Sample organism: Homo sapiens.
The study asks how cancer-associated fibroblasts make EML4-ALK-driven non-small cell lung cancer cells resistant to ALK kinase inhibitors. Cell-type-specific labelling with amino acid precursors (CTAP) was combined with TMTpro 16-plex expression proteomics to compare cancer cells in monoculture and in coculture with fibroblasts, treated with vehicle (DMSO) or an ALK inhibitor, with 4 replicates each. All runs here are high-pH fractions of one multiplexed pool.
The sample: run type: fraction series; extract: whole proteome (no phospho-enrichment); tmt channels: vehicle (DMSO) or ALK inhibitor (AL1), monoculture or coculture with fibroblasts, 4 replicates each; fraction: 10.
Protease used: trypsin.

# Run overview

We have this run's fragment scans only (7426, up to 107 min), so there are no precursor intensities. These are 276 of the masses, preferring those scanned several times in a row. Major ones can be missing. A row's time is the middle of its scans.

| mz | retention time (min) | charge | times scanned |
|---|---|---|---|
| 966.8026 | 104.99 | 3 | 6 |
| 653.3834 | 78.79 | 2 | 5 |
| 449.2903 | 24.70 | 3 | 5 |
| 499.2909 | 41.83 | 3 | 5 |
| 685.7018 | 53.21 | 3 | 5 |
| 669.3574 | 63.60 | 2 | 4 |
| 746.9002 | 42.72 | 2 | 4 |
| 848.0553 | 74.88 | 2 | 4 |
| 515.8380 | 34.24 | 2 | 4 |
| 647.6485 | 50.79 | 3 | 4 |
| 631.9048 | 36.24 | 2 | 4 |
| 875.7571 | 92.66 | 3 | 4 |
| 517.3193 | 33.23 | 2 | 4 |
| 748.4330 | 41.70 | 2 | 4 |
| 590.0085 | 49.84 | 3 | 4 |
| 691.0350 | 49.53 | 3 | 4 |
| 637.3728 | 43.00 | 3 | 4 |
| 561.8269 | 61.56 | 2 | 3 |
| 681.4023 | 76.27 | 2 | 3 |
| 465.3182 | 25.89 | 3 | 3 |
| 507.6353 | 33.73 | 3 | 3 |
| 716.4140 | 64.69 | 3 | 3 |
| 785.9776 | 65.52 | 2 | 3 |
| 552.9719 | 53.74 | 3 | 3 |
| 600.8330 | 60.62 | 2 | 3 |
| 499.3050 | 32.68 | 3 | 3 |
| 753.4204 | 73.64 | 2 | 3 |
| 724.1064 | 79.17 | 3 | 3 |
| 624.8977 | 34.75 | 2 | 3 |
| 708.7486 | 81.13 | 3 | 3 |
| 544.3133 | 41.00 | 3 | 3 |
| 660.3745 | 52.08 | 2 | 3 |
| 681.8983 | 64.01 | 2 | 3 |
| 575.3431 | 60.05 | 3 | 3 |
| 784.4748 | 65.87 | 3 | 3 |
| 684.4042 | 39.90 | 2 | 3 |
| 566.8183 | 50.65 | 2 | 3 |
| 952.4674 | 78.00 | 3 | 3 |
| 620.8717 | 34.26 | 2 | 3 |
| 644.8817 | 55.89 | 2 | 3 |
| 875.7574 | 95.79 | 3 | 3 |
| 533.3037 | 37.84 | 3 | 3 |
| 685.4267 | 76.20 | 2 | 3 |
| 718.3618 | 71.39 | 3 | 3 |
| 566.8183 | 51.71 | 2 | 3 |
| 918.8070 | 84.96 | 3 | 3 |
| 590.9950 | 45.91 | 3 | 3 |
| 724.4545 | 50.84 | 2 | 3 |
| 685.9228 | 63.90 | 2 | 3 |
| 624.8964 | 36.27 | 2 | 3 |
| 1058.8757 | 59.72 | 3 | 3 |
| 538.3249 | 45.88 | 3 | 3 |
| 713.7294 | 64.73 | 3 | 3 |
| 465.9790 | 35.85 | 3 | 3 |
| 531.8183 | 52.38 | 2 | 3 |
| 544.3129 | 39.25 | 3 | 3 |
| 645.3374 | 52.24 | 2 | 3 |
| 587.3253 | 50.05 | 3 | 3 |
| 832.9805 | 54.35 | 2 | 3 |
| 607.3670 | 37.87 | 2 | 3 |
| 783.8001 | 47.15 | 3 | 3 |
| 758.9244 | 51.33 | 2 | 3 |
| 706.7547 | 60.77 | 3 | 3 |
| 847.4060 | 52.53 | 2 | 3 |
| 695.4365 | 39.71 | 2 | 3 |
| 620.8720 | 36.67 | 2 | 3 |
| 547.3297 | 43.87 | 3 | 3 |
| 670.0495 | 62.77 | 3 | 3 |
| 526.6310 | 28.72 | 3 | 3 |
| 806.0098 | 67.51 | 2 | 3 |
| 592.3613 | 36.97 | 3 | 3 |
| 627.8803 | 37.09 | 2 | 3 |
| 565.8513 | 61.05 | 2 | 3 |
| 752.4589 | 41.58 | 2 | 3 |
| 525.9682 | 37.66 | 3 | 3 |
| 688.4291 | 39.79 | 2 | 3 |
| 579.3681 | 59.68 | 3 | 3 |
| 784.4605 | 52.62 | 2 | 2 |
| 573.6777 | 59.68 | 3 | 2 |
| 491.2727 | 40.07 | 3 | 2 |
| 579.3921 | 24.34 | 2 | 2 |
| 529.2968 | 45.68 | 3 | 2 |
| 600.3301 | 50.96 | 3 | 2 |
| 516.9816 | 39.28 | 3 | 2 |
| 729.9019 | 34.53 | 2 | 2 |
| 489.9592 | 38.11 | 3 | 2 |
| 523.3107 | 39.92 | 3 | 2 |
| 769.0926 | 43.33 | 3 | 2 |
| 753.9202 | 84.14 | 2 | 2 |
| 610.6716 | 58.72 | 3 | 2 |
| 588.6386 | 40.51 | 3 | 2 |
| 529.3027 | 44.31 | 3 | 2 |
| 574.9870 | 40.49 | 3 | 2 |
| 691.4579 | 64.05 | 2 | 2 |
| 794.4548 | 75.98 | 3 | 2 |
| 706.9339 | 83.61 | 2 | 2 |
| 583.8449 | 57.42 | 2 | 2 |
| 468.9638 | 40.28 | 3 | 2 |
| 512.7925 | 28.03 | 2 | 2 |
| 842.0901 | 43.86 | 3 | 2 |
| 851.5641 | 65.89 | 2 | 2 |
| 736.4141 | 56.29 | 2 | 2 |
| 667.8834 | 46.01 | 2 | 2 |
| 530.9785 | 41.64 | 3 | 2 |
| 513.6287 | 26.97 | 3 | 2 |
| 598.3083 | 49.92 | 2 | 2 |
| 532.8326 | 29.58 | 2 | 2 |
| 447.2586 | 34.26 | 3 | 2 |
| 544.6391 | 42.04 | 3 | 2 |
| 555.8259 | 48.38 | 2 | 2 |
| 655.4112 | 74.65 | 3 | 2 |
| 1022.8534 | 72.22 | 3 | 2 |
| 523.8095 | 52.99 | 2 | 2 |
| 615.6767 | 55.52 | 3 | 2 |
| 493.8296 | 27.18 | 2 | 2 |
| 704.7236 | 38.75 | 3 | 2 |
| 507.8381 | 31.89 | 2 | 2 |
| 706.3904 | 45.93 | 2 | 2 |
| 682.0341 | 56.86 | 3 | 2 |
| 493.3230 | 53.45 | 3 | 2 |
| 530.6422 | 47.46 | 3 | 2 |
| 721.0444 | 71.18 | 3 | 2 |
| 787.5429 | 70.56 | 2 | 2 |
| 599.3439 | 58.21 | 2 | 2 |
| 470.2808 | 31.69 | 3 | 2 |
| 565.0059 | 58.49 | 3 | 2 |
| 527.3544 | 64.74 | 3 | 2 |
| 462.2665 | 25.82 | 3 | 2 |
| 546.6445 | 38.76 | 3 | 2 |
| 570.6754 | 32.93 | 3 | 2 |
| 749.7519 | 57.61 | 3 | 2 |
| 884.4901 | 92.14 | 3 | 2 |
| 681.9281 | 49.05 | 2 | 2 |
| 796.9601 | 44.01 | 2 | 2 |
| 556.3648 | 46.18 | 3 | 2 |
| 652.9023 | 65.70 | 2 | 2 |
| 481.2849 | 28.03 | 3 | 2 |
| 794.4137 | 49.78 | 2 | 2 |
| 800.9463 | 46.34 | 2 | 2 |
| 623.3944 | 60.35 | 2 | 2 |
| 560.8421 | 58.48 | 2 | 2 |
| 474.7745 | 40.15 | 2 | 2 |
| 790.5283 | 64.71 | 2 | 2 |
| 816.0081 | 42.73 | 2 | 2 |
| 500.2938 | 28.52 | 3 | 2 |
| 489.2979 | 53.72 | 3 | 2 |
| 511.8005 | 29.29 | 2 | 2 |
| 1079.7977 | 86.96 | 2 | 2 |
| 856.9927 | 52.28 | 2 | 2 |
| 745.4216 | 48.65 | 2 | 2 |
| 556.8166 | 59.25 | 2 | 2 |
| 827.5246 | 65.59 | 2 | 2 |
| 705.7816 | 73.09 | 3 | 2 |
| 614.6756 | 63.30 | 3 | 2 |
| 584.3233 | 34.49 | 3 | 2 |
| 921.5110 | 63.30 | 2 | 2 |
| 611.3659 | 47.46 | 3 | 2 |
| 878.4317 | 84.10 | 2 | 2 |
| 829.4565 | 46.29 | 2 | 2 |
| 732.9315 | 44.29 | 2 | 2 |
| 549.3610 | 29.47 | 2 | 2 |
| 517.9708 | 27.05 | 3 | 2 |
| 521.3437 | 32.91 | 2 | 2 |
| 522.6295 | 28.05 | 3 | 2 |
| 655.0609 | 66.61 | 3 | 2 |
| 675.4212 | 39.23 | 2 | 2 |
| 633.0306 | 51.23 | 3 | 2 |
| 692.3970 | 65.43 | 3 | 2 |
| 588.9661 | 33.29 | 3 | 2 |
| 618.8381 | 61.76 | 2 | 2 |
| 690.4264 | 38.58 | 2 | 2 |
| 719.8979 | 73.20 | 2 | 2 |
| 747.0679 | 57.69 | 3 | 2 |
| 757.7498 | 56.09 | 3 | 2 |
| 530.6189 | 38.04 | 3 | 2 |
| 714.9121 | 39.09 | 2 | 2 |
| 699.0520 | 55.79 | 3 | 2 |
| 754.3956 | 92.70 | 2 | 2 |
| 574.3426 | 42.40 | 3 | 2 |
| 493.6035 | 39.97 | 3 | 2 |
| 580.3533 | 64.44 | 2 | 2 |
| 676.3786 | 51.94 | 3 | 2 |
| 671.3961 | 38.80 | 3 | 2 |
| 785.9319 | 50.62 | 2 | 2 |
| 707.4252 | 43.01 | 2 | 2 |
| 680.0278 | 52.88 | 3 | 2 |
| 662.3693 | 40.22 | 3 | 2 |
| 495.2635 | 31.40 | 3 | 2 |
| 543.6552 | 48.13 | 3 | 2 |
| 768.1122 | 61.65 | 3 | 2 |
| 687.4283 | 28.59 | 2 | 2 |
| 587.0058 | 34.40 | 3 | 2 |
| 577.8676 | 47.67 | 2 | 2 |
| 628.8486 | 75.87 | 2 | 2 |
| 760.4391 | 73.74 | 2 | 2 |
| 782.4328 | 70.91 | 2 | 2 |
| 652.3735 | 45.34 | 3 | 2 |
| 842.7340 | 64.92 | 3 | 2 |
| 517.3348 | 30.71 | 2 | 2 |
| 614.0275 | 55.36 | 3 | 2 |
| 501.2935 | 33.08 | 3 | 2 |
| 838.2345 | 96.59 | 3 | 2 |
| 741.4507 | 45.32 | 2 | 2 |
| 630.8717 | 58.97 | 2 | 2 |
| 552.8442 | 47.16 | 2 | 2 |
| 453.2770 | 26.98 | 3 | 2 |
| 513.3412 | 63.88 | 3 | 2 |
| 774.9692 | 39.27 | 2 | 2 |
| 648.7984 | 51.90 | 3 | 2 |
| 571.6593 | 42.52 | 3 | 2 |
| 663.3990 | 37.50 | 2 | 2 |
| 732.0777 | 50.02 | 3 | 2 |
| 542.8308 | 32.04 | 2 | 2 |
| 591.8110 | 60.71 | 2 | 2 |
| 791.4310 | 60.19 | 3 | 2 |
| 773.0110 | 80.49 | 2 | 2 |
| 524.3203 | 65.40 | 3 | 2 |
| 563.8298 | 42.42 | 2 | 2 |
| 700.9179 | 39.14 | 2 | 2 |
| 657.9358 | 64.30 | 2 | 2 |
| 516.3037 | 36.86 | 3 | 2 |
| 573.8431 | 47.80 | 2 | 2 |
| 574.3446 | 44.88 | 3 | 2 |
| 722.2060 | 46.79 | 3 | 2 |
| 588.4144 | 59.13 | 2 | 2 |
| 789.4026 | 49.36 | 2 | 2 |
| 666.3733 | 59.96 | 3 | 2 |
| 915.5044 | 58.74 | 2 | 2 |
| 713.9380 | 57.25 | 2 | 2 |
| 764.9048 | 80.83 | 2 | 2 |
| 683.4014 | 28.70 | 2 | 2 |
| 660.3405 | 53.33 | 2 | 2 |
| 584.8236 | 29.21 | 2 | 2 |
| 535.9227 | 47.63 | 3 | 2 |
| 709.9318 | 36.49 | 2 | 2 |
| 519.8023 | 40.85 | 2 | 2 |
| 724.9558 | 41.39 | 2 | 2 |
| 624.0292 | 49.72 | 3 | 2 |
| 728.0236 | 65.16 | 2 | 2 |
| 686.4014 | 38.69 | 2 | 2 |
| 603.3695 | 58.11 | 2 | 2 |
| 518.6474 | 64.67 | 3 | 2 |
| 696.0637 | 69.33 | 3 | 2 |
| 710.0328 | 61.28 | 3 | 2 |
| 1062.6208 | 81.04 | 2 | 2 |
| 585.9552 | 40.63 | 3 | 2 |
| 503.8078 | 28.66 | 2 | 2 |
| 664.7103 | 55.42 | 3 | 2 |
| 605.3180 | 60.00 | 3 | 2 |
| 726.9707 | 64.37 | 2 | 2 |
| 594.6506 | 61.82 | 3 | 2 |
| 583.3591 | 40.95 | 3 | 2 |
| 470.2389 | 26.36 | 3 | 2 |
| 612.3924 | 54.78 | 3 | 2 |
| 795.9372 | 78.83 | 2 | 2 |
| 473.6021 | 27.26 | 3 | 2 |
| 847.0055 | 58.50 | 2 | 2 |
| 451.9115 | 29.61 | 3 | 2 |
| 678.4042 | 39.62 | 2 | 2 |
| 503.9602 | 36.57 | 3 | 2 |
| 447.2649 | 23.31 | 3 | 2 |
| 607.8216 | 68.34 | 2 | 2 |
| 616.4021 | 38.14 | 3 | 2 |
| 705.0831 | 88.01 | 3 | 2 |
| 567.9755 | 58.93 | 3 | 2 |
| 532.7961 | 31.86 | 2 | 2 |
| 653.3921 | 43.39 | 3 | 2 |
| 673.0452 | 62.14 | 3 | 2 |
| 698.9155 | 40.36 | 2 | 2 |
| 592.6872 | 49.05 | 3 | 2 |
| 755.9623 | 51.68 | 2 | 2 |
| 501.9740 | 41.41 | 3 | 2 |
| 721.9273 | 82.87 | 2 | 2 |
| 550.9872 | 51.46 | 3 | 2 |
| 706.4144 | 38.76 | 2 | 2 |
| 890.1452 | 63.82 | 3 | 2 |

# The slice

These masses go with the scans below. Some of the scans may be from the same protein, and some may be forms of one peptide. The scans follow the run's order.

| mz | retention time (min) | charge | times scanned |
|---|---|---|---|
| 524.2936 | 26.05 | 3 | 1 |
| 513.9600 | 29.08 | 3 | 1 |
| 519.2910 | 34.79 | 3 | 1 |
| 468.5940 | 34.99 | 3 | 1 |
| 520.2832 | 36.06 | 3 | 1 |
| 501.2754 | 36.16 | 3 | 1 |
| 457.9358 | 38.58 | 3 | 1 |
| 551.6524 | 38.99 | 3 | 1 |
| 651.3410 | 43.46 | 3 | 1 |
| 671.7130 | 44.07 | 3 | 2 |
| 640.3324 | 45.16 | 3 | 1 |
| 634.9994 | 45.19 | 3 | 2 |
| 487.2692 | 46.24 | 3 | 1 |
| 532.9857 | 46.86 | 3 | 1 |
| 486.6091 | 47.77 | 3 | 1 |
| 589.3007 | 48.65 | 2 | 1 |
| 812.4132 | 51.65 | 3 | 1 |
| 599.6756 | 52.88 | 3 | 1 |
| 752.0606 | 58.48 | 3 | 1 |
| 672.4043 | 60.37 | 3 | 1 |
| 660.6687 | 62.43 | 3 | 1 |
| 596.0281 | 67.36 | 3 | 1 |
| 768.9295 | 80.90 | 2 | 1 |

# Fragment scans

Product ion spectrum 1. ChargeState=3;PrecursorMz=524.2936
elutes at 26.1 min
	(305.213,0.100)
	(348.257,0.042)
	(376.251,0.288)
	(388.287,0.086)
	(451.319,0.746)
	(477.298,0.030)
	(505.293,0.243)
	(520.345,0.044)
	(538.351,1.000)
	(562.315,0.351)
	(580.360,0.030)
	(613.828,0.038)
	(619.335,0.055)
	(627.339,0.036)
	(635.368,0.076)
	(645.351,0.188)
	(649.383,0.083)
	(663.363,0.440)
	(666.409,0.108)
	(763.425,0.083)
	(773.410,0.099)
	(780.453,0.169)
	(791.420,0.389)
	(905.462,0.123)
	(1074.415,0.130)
Ranked matches:
1. (tmtpro)-AEGTQNQSK(tmtpro) (near certain)
Source protein: Ribosome-binding protein 1 (RRBP1, Q9P2E9)
Peaks accounted for:
538.35 y2+
451.32 y1+
663.36 b4+
791.42 b5+
562.32 b3+
376.25 b1+
505.29 b2+
645.35 b4-H2O+
780.45 y4+
905.46 b6+
666.41 y3+
305.21 tag ion
773.41 b5-H2O+
649.38 y3-NH3+
763.43 y4-NH3+
635.37 a4+
520.35 y2-H2O+
348.26 a1+
477.30 a2+

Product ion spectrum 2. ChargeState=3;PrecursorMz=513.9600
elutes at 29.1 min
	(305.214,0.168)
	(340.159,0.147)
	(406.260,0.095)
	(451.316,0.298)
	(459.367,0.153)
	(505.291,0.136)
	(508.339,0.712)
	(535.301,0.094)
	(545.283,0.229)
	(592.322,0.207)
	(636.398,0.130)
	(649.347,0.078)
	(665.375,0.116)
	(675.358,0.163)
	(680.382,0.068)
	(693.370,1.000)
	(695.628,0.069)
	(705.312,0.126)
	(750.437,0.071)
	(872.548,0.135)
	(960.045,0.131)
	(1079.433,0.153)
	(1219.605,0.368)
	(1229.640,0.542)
Ranked matches:
1. (tmtpro)-TEGTPNQGK(tmtpro) (near certain)
Source protein: Ribosome-binding protein 1 (RRBP1, Q9P2E9)
Peaks accounted for:
693.37 b4+
508.34 y2+
451.32 y1+
592.32 b3+
305.21 tag ion
675.36 b4-H2O+
340.16 int PNQ
636.40 y3+
665.38 a4+
406.26 b1+
535.30 b2+
750.44 y4+

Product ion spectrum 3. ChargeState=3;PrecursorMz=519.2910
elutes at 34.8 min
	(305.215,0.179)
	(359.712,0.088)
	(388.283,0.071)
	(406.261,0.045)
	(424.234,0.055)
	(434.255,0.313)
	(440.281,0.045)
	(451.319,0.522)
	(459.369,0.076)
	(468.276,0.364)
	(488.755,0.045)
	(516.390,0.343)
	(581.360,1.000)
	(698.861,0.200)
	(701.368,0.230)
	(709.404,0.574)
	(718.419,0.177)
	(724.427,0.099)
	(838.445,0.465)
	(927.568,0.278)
Ranked matches:
1. (tmtpro)-YLHEEEK(tmtpro) (near certain)
Source protein: Sickle tail protein homolog (KIAA1217, Q5T5P2)
Peaks accounted for:
581.36 b2+
709.40 y3+
451.32 y1+
838.45 y4+
468.28 b1+
305.22 tag ion
718.42 b3+
359.71 b3++
424.23 b4++
488.76 b5++
440.28 a1+

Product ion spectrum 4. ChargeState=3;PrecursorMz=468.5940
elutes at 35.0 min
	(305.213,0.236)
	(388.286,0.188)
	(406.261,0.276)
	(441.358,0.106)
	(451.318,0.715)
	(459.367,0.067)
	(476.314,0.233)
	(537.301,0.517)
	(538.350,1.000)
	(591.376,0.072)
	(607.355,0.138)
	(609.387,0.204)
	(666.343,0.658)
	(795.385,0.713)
Ranked matches:
1. (tmtpro)-TMEEASK(tmtpro) (near certain)
Source protein: Glycylpeptide N-tetradecanoyltransferase 1 (NMT1, P30419)
Peaks accounted for:
538.35 y2+
451.32 y1+
795.39 b4+
666.34 b3+
537.30 b2+
406.26 b1+
305.21 tag ion
609.39 y3+
591.38 y3-H2O+

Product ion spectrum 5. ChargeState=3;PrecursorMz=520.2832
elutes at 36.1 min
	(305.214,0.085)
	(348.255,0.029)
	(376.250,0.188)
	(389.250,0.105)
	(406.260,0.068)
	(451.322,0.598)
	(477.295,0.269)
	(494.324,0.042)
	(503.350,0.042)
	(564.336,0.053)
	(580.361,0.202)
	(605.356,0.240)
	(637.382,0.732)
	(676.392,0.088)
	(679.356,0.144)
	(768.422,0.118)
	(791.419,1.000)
Ranked matches:
1. (tmtpro)-ATQADMGEK(tmtpro) (near certain)
Source protein: FYVE and coiled-coil domain-containing protein 1 (FYCO1, Q9BQS8)
Peaks accounted for:
791.42 b5+
637.38 y3+
451.32 y1+
477.30 b2+
605.36 b3+
580.36 y2+
376.25 b1+
768.42 y4+
676.39 b4+
305.21 tag ion
348.26 a1+

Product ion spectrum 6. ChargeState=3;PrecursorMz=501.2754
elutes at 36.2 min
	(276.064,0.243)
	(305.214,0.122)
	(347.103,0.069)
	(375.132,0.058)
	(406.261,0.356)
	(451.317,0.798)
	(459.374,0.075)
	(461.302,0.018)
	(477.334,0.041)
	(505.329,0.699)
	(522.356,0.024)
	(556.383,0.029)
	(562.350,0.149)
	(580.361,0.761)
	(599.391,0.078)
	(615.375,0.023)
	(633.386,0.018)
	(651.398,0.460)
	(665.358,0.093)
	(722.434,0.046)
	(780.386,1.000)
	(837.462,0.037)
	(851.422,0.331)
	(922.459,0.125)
Ranked matches:
1. (tmtpro)-TVC(cam)DAAEK(tmtpro) (near certain)
Source protein: Perilipin-3 (PLIN3, O60664)
Peaks accounted for:
780.39 b4+
451.32 y1+
580.36 y2+
505.33 b2+
651.40 y3+
406.26 b1+
851.42 b5+
276.06 int C(cam)D
562.35 y2-H2O+
922.46 b6+
305.21 tag ion
665.36 b3+
347.10 int C(cam)DA
375.13 int VC(cam)D
722.43 y4+
477.33 a2+
837.46 y5+
633.39 y3-H2O+

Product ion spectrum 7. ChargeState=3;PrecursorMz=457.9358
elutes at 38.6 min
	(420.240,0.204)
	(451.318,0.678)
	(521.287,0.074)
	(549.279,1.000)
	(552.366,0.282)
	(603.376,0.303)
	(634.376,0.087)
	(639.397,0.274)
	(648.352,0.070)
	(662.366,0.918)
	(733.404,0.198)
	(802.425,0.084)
Ranked matches:
1. (tmtpro)-DELASTK(tmtpro) (near certain)
Source protein: B-cell receptor-associated protein 31 (BCAP31, P51572)
Peaks accounted for:
549.28 b2+
662.37 b3+
451.32 y1+
552.37 y2+
639.40 y3+
420.24 b1+
733.40 b4+
634.38 a3+
802.43 b5-H2O+
521.29 a2+

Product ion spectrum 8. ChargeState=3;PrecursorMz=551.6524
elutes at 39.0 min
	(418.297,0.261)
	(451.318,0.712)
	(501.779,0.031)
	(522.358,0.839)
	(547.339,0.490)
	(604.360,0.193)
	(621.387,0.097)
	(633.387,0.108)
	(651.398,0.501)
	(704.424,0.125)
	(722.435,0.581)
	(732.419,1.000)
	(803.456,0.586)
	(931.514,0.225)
Ranked matches:
1. (tmtpro)-LEGQAQAEAK(tmtpro) (near certain)
Source protein: Pescadillo homolog (PES1, O00541)
Peaks accounted for:
732.42 b4+
522.36 y2+
451.32 y1+
803.46 b5+
722.44 y4+
651.40 y3+
547.34 b2+
418.30 b1+
931.51 b6+
604.36 b3+
704.42 y4-H2O+
633.39 y3-H2O+

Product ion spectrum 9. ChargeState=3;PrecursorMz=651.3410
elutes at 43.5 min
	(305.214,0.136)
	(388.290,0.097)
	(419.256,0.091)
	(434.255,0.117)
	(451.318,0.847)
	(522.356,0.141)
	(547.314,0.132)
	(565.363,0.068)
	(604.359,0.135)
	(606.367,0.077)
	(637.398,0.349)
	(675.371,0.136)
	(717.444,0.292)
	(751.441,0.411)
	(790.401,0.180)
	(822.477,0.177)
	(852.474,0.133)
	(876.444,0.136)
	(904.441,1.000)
Ranked matches:
1. (tmtpro)-NQQDNPEANWK(tmtpro) (near certain)
Source protein: DnaJ homolog subfamily C member 13 (DNAJC13, O75165)
Peaks accounted for:
904.44 b5+
451.32 y1+
751.44 y3+
637.40 y2+
790.40 b4+
822.48 y4+
876.44 a5+
675.37 b3+
305.21 tag ion
547.31 b2+
419.26 b1+

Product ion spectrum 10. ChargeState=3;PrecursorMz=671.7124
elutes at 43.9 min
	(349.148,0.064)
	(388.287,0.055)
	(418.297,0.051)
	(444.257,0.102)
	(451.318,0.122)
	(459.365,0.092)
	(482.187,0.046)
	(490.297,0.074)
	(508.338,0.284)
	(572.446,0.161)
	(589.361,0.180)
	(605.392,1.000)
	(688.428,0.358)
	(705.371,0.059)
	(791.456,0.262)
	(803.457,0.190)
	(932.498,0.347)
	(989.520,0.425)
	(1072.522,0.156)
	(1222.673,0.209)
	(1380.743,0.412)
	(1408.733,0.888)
Ranked matches:
1. (tmtpro)-QRDYILEGEPGK(tmtpro) (very likely)
Source protein: Signal recognition particle subunit SRP68 (SRP68, Q9UHB9)
Peaks accounted for:
605.39 y3+
1408.73 b9+
1380.74 a9+
508.34 y2+
791.46 y5+
1222.67 b7+
451.32 y1+

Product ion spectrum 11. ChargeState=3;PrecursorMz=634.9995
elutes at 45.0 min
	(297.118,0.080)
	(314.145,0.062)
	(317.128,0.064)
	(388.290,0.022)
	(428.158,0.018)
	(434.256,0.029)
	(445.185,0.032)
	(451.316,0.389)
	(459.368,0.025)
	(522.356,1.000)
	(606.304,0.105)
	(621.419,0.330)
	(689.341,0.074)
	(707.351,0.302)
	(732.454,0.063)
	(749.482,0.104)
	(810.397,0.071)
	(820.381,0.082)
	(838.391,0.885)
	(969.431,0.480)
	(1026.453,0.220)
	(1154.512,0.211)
Ranked matches:
1. (tmtpro)-EGDTMMGQQVAK(tmtpro) (near certain)
Source protein: Prostaglandin reductase 1 (PTGR1, Q14914)
Peaks accounted for:
522.36 y2+
838.39 b5+
969.43 b6+
451.32 y1+
621.42 y3+
707.35 b4+
1026.45 b7+
1154.51 b8+
606.30 b3+
749.48 y4+
820.38 b5-H2O+
689.34 b4-H2O+
810.40 a5+
317.13 int MGQ
732.45 y4-NH3+
314.15 int GQQ
445.19 int MGQQ
434.26 b1+

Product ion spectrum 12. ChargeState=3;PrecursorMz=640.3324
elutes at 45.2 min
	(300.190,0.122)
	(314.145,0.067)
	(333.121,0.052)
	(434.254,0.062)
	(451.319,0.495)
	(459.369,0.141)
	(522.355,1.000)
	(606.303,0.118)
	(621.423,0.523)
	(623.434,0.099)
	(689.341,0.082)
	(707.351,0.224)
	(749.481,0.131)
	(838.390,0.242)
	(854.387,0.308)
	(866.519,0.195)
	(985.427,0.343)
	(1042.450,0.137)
Compared with scan 11, this peptide measures about 16.00 Da heavier. Shared peaks include that scan's b1+, b3+, b4+, y1+, y2+, y3+ and y4+. Moved by the same mass: scan 11's b5+ to 854.39, b6+ to 985.43, b7+ to 1042.45.
Ranked matches:
1. (tmtpro)-EGDTM(ox)MGQQVAK(tmtpro) (toss-up)
2. (tmtpro)-EGDTMM(ox)GQQVAK(tmtpro) (toss-up)
Too few site-determining ions to place the modification firmly.
Source protein: Prostaglandin reductase 1 (PTGR1, Q14914)
Peaks accounted for, assuming the first:
522.36 y2+
621.42 y3+
451.32 y1+
985.43 b6+
854.39 b5+
707.35 b4+
1042.45 b7+
749.48 y4+
606.30 b3+
689.34 b4-H2O+
314.15 int GQQ
434.25 b1+

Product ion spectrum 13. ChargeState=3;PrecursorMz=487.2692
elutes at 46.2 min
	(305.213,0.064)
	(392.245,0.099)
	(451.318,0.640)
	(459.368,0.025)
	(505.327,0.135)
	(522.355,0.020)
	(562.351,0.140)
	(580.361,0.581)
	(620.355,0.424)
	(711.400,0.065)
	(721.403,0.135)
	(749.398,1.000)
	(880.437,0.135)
Ranked matches:
1. (tmtpro)-SLDEMEK(tmtpro) (near certain)
Source protein: Splicing factor, proline- and glutamine-rich (SFPQ, P23246)
Peaks accounted for:
749.40 b4+
451.32 y1+
580.36 y2+
620.36 b3+
562.35 y2-H2O+
721.40 a4+
880.44 b5+
505.33 b2+
392.25 b1+
711.40 y3+
305.21 tag ion

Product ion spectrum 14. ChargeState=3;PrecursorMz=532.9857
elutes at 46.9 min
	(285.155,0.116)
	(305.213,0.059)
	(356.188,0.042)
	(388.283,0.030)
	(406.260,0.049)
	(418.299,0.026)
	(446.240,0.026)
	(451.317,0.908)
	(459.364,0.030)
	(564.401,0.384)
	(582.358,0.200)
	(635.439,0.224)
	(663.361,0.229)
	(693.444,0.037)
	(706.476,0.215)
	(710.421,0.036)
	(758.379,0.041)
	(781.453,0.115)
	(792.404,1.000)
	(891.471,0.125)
Ranked matches:
1. (tmtpro)-TQEEVAALK(tmtpro) (near certain)
Source protein: ELKS/Rab6-interacting/CAST family member 1 (ERC1, Q8IUD2)
Peaks accounted for:
792.40 b4+
451.32 y1+
564.40 y2+
663.36 b3+
635.44 y3+
706.48 y4+
891.47 b5+
305.21 tag ion
406.26 b1+

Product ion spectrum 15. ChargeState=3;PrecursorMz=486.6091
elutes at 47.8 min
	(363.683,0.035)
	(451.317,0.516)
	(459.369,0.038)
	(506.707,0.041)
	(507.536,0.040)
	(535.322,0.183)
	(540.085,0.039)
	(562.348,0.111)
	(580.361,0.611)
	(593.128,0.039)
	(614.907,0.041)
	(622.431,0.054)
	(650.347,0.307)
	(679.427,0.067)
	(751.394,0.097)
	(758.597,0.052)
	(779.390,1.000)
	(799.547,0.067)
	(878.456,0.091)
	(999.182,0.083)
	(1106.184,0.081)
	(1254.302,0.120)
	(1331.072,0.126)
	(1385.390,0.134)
Ranked matches:
1. (tmtpro)-VMDEVEK(tmtpro) (near certain)
Source protein: Putative RNA-binding protein Luc7-like 2 (LUC7L2, Q9Y383)
Peaks accounted for:
779.39 b4+
580.36 y2+
451.32 y1+
650.35 b3+
535.32 b2+
562.35 y2-H2O+
751.39 a4+
878.46 b5+
679.43 y3+

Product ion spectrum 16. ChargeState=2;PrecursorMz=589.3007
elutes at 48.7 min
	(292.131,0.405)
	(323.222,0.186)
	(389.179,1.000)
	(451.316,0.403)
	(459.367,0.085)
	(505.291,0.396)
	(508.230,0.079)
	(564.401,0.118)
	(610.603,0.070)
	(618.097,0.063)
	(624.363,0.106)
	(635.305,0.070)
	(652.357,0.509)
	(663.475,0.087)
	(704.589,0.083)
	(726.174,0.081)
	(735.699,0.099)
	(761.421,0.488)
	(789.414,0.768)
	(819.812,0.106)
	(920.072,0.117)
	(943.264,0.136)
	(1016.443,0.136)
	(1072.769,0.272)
Ranked matches:
1. (tmtpro)-AEFHPC(cam)L (very likely)
Source protein: Rho GTPase-activating protein 21 (ARHGAP21, Q5T5U3)
Peaks accounted for:
389.18 y3+
789.41 b4+
652.36 b3+
761.42 a4+
292.13 y2+
505.29 b2+
624.36 a3+
508.23 y4-H2O+

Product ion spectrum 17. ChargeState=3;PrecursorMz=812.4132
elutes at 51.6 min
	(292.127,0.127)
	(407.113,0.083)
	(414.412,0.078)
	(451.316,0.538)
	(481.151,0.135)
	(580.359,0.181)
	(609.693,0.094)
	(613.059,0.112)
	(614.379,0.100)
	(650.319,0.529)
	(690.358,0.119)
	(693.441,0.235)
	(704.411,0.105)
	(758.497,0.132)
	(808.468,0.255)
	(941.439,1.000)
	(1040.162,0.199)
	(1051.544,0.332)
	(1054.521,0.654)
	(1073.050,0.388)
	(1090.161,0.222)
Ranked matches:
1. (tmtpro)-C(cam)GGAYQIGTTANEDLEK(tmtpro) (near certain)
Source protein: NBAS subunit of NRZ tethering complex (NBAS, A2RRP1)
Peaks accounted for:
941.44 b6+
1054.52 b7+
451.32 y1+
650.32 b4+
1051.54 y6+
808.47 y4+
693.44 y3+
580.36 y2+
292.13 int YQ

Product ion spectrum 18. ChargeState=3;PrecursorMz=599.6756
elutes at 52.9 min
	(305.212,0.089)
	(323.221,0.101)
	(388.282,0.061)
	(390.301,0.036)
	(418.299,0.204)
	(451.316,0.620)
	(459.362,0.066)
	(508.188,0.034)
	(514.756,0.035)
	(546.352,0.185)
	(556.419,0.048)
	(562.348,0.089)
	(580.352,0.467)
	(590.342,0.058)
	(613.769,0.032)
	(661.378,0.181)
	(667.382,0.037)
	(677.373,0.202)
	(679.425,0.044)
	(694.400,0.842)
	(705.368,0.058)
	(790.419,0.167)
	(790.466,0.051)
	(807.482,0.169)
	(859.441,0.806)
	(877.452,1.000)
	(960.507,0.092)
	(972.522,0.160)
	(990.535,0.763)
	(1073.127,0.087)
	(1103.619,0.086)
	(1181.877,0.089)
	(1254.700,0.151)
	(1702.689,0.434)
Ranked matches:
1. (tmtpro)-IQDESLINEK(tmtpro) (very likely)
Source protein: Serine/threonine-protein phosphatase 6 regulatory ankyrin repeat subunit B (ANKRD44, Q8N8A2)
Peaks accounted for:
877.45 b5+
694.40 y3+
859.44 b5-H2O+
990.54 b6+
451.32 y1+
580.35 y2+
418.30 b1+
677.37 y3-NH3+
546.35 b2+
661.38 b3+
807.48 y4+
790.42 b4+
972.52 b6-H2O+
305.21 tag ion
562.35 y2-H2O+
1103.62 b7+
390.30 a1+

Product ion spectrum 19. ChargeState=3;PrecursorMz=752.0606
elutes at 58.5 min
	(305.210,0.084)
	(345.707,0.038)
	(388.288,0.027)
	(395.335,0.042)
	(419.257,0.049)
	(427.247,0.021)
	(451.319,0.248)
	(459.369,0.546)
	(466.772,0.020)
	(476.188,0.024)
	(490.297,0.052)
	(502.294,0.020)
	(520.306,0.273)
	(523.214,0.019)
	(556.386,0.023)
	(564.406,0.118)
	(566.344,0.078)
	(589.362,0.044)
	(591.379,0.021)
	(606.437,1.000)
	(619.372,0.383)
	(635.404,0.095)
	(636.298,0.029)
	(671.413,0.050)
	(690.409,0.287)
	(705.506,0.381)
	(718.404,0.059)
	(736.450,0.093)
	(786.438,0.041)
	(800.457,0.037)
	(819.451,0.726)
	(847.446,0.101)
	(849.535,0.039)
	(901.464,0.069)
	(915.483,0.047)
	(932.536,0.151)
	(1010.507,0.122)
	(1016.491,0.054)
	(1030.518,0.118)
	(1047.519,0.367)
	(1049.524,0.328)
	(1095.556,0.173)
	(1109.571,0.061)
Ranked matches:
1. (tmtpro)-NAVEEYVYEMRDK(tmtpro) (very likely)
Source protein: Heat shock 70 kDa protein 4 (HSPA4, P34932)
Peaks accounted for:
819.45 a5+
690.41 a4+
451.32 y1+
1010.51 b6+
847.45 b5+
566.34 y2+
1109.57 b7+
718.40 b4+
490.30 b2+
419.26 b1+
589.36 b3+
427.25 y4++

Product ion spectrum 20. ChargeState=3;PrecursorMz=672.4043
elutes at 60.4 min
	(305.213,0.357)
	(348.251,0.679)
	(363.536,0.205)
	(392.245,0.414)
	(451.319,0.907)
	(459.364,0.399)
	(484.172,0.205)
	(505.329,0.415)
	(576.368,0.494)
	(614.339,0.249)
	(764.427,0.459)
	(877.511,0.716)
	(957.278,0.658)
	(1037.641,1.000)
Ranked matches:
1. (tmtpro)-SLAGMLTPYVARK(tmtpro) (near certain)
Source protein: DnaJ homolog subfamily C member 13 (DNAJC13, O75165)
Peaks accounted for:
1037.64 y6+
451.32 y1+
877.51 b6+
576.37 b3+
764.43 b5+
505.33 b2+
392.25 b1+
305.21 tag ion

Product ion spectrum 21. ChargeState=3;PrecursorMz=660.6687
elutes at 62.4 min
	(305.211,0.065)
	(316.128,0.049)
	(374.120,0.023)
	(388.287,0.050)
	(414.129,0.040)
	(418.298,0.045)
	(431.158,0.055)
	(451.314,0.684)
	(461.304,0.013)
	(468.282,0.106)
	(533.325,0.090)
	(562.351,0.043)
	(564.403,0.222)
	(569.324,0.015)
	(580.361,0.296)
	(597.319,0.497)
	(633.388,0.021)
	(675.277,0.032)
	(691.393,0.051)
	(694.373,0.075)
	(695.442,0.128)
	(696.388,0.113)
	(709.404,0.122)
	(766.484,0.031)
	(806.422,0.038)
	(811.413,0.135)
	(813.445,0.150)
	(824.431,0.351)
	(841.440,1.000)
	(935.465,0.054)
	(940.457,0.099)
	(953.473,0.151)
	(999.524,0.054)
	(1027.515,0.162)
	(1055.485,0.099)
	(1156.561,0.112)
Ranked matches:
1. (tmtpro)-YEPFWEDEEK(tmtpro) (near certain)
Source protein: Proteinase-activated receptor 1 (F2R, P25116)
Peaks accounted for:
841.44 b4+
597.32 b2+
824.43 y4+
580.36 y2+
1027.52 b5+
953.47 y5+
813.45 a4+
709.40 y3+
1156.56 b6+
468.28 b1+
694.37 b3+
305.21 tag ion
431.16 int WED
935.47 y5-H2O+
999.52 a5+
691.39 y3-H2O+
316.13 int WE
562.35 y2-H2O+
806.42 y4-H2O+
675.28 int PFWED
374.12 int EDE
569.32 a2+

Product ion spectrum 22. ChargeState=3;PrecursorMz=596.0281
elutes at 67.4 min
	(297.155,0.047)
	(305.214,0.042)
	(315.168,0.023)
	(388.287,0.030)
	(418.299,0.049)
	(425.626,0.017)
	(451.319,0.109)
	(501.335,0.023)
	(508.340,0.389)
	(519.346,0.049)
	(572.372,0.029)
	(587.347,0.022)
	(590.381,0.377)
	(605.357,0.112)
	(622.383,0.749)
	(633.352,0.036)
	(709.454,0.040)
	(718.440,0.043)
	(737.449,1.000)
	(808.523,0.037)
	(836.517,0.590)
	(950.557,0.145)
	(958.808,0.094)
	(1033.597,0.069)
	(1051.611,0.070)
Ranked matches:
1. (tmtpro)-LTAFVNTLNGK(tmtpro) (near certain)
Source protein: Putative PIP5K1A and PSMD4-like protein (PIPSL, A2A3N6) (or a close relative)
Peaks accounted for:
737.45 b4+
622.38 y3+
836.52 b5+
508.34 y2+
590.38 b3+
950.56 b6+
605.36 y3-NH3+
451.32 y1+
1051.61 b7+
1033.60 b7-H2O+
519.35 b2+
418.30 b1+
297.16 int VNT-H2O
718.44 y4-NH3+
305.21 tag ion
709.45 a4+
808.52 a5+
572.37 b3-H2O+
315.17 int VNT
501.34 b2-H2O+

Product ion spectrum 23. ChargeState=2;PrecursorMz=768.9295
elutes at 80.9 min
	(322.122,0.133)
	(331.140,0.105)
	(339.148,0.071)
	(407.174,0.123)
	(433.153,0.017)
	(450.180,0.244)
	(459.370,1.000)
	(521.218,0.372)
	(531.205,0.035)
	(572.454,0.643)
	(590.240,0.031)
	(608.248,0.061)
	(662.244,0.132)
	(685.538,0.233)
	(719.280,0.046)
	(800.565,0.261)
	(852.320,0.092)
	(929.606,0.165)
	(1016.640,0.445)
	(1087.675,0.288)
Ranked matches: no reliable match

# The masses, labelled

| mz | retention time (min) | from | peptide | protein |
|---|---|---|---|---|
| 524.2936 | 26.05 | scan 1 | (tmtpro)-AEGTQNQSK(tmtpro) | RRBP1 |
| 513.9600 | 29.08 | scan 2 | (tmtpro)-TEGTPNQGK(tmtpro) | RRBP1 |
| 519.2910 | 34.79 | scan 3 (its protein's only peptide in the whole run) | (tmtpro)-YLHEEEK(tmtpro) | KIAA1217 (rests on one peptide) |
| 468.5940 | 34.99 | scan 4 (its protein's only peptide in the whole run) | (tmtpro)-TMEEASK(tmtpro) | NMT1 (rests on one peptide) |
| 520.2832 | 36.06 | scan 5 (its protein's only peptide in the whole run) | (tmtpro)-ATQADMGEK(tmtpro) | FYCO1 (rests on one peptide) |
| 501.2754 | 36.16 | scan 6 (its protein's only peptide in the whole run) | (tmtpro)-TVC(cam)DAAEK(tmtpro) | PLIN3 (rests on one peptide) |
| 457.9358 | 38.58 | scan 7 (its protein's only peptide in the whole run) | (tmtpro)-DELASTK(tmtpro) | BCAP31 (rests on one peptide) |
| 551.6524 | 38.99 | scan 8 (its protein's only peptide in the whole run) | (tmtpro)-LEGQAQAEAK(tmtpro) | PES1 (rests on one peptide) |
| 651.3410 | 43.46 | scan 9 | (tmtpro)-NQQDNPEANWK(tmtpro) | DNAJC13 |
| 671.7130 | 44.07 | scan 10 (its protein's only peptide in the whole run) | (tmtpro)-QRDYILEGEPGK(tmtpro) | SRP68 (rests on one peptide) |
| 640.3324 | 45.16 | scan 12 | (tmtpro)-EGDTM(ox)MGQQVAK(tmtpro) (site uncertain) | PTGR1 |
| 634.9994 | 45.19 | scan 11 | (tmtpro)-EGDTMMGQQVAK(tmtpro) | PTGR1 |
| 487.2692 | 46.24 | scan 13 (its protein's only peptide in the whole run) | (tmtpro)-SLDEMEK(tmtpro) | SFPQ (rests on one peptide) |
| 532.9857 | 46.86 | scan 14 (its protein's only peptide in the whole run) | (tmtpro)-TQEEVAALK(tmtpro) | ERC1 (rests on one peptide) |
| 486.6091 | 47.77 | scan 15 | (tmtpro)-VMDEVEK(tmtpro) | LUC7L2 |
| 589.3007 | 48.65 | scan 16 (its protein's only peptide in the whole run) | (tmtpro)-AEFHPC(cam)L | ARHGAP21 (rests on one peptide) |
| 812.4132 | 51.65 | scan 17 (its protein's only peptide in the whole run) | (tmtpro)-C(cam)GGAYQIGTTANEDLEK(tmtpro) | NBAS (rests on one peptide) |
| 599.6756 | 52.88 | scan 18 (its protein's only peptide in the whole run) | (tmtpro)-IQDESLINEK(tmtpro) | ANKRD44 (rests on one peptide) |
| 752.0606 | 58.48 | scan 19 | (tmtpro)-NAVEEYVYEMRDK(tmtpro) | HSPA4 |
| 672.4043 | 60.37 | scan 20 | (tmtpro)-SLAGMLTPYVARK(tmtpro) | DNAJC13 |
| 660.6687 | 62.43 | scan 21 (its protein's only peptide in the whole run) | (tmtpro)-YEPFWEDEEK(tmtpro) | F2R (rests on one peptide) |
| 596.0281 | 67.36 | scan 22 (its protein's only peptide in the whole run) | (tmtpro)-LTAFVNTLNGK(tmtpro) | PIPSL (or a close relative) (rests on one peptide) |
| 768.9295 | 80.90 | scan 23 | unknown | - |

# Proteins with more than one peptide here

- Scans 1 and 2: 2 peptides of Ribosome-binding protein 1 (RRBP1, Q9P2E9). These scans cover residues 202-210 and 232-240 of its 1410 residues.
- Scans 9 and 20: 2 peptides of DnaJ homolog subfamily C member 13 (DNAJC13, O75165). These scans cover residues 1608-1620 and 1952-1962 of its 2243 residues.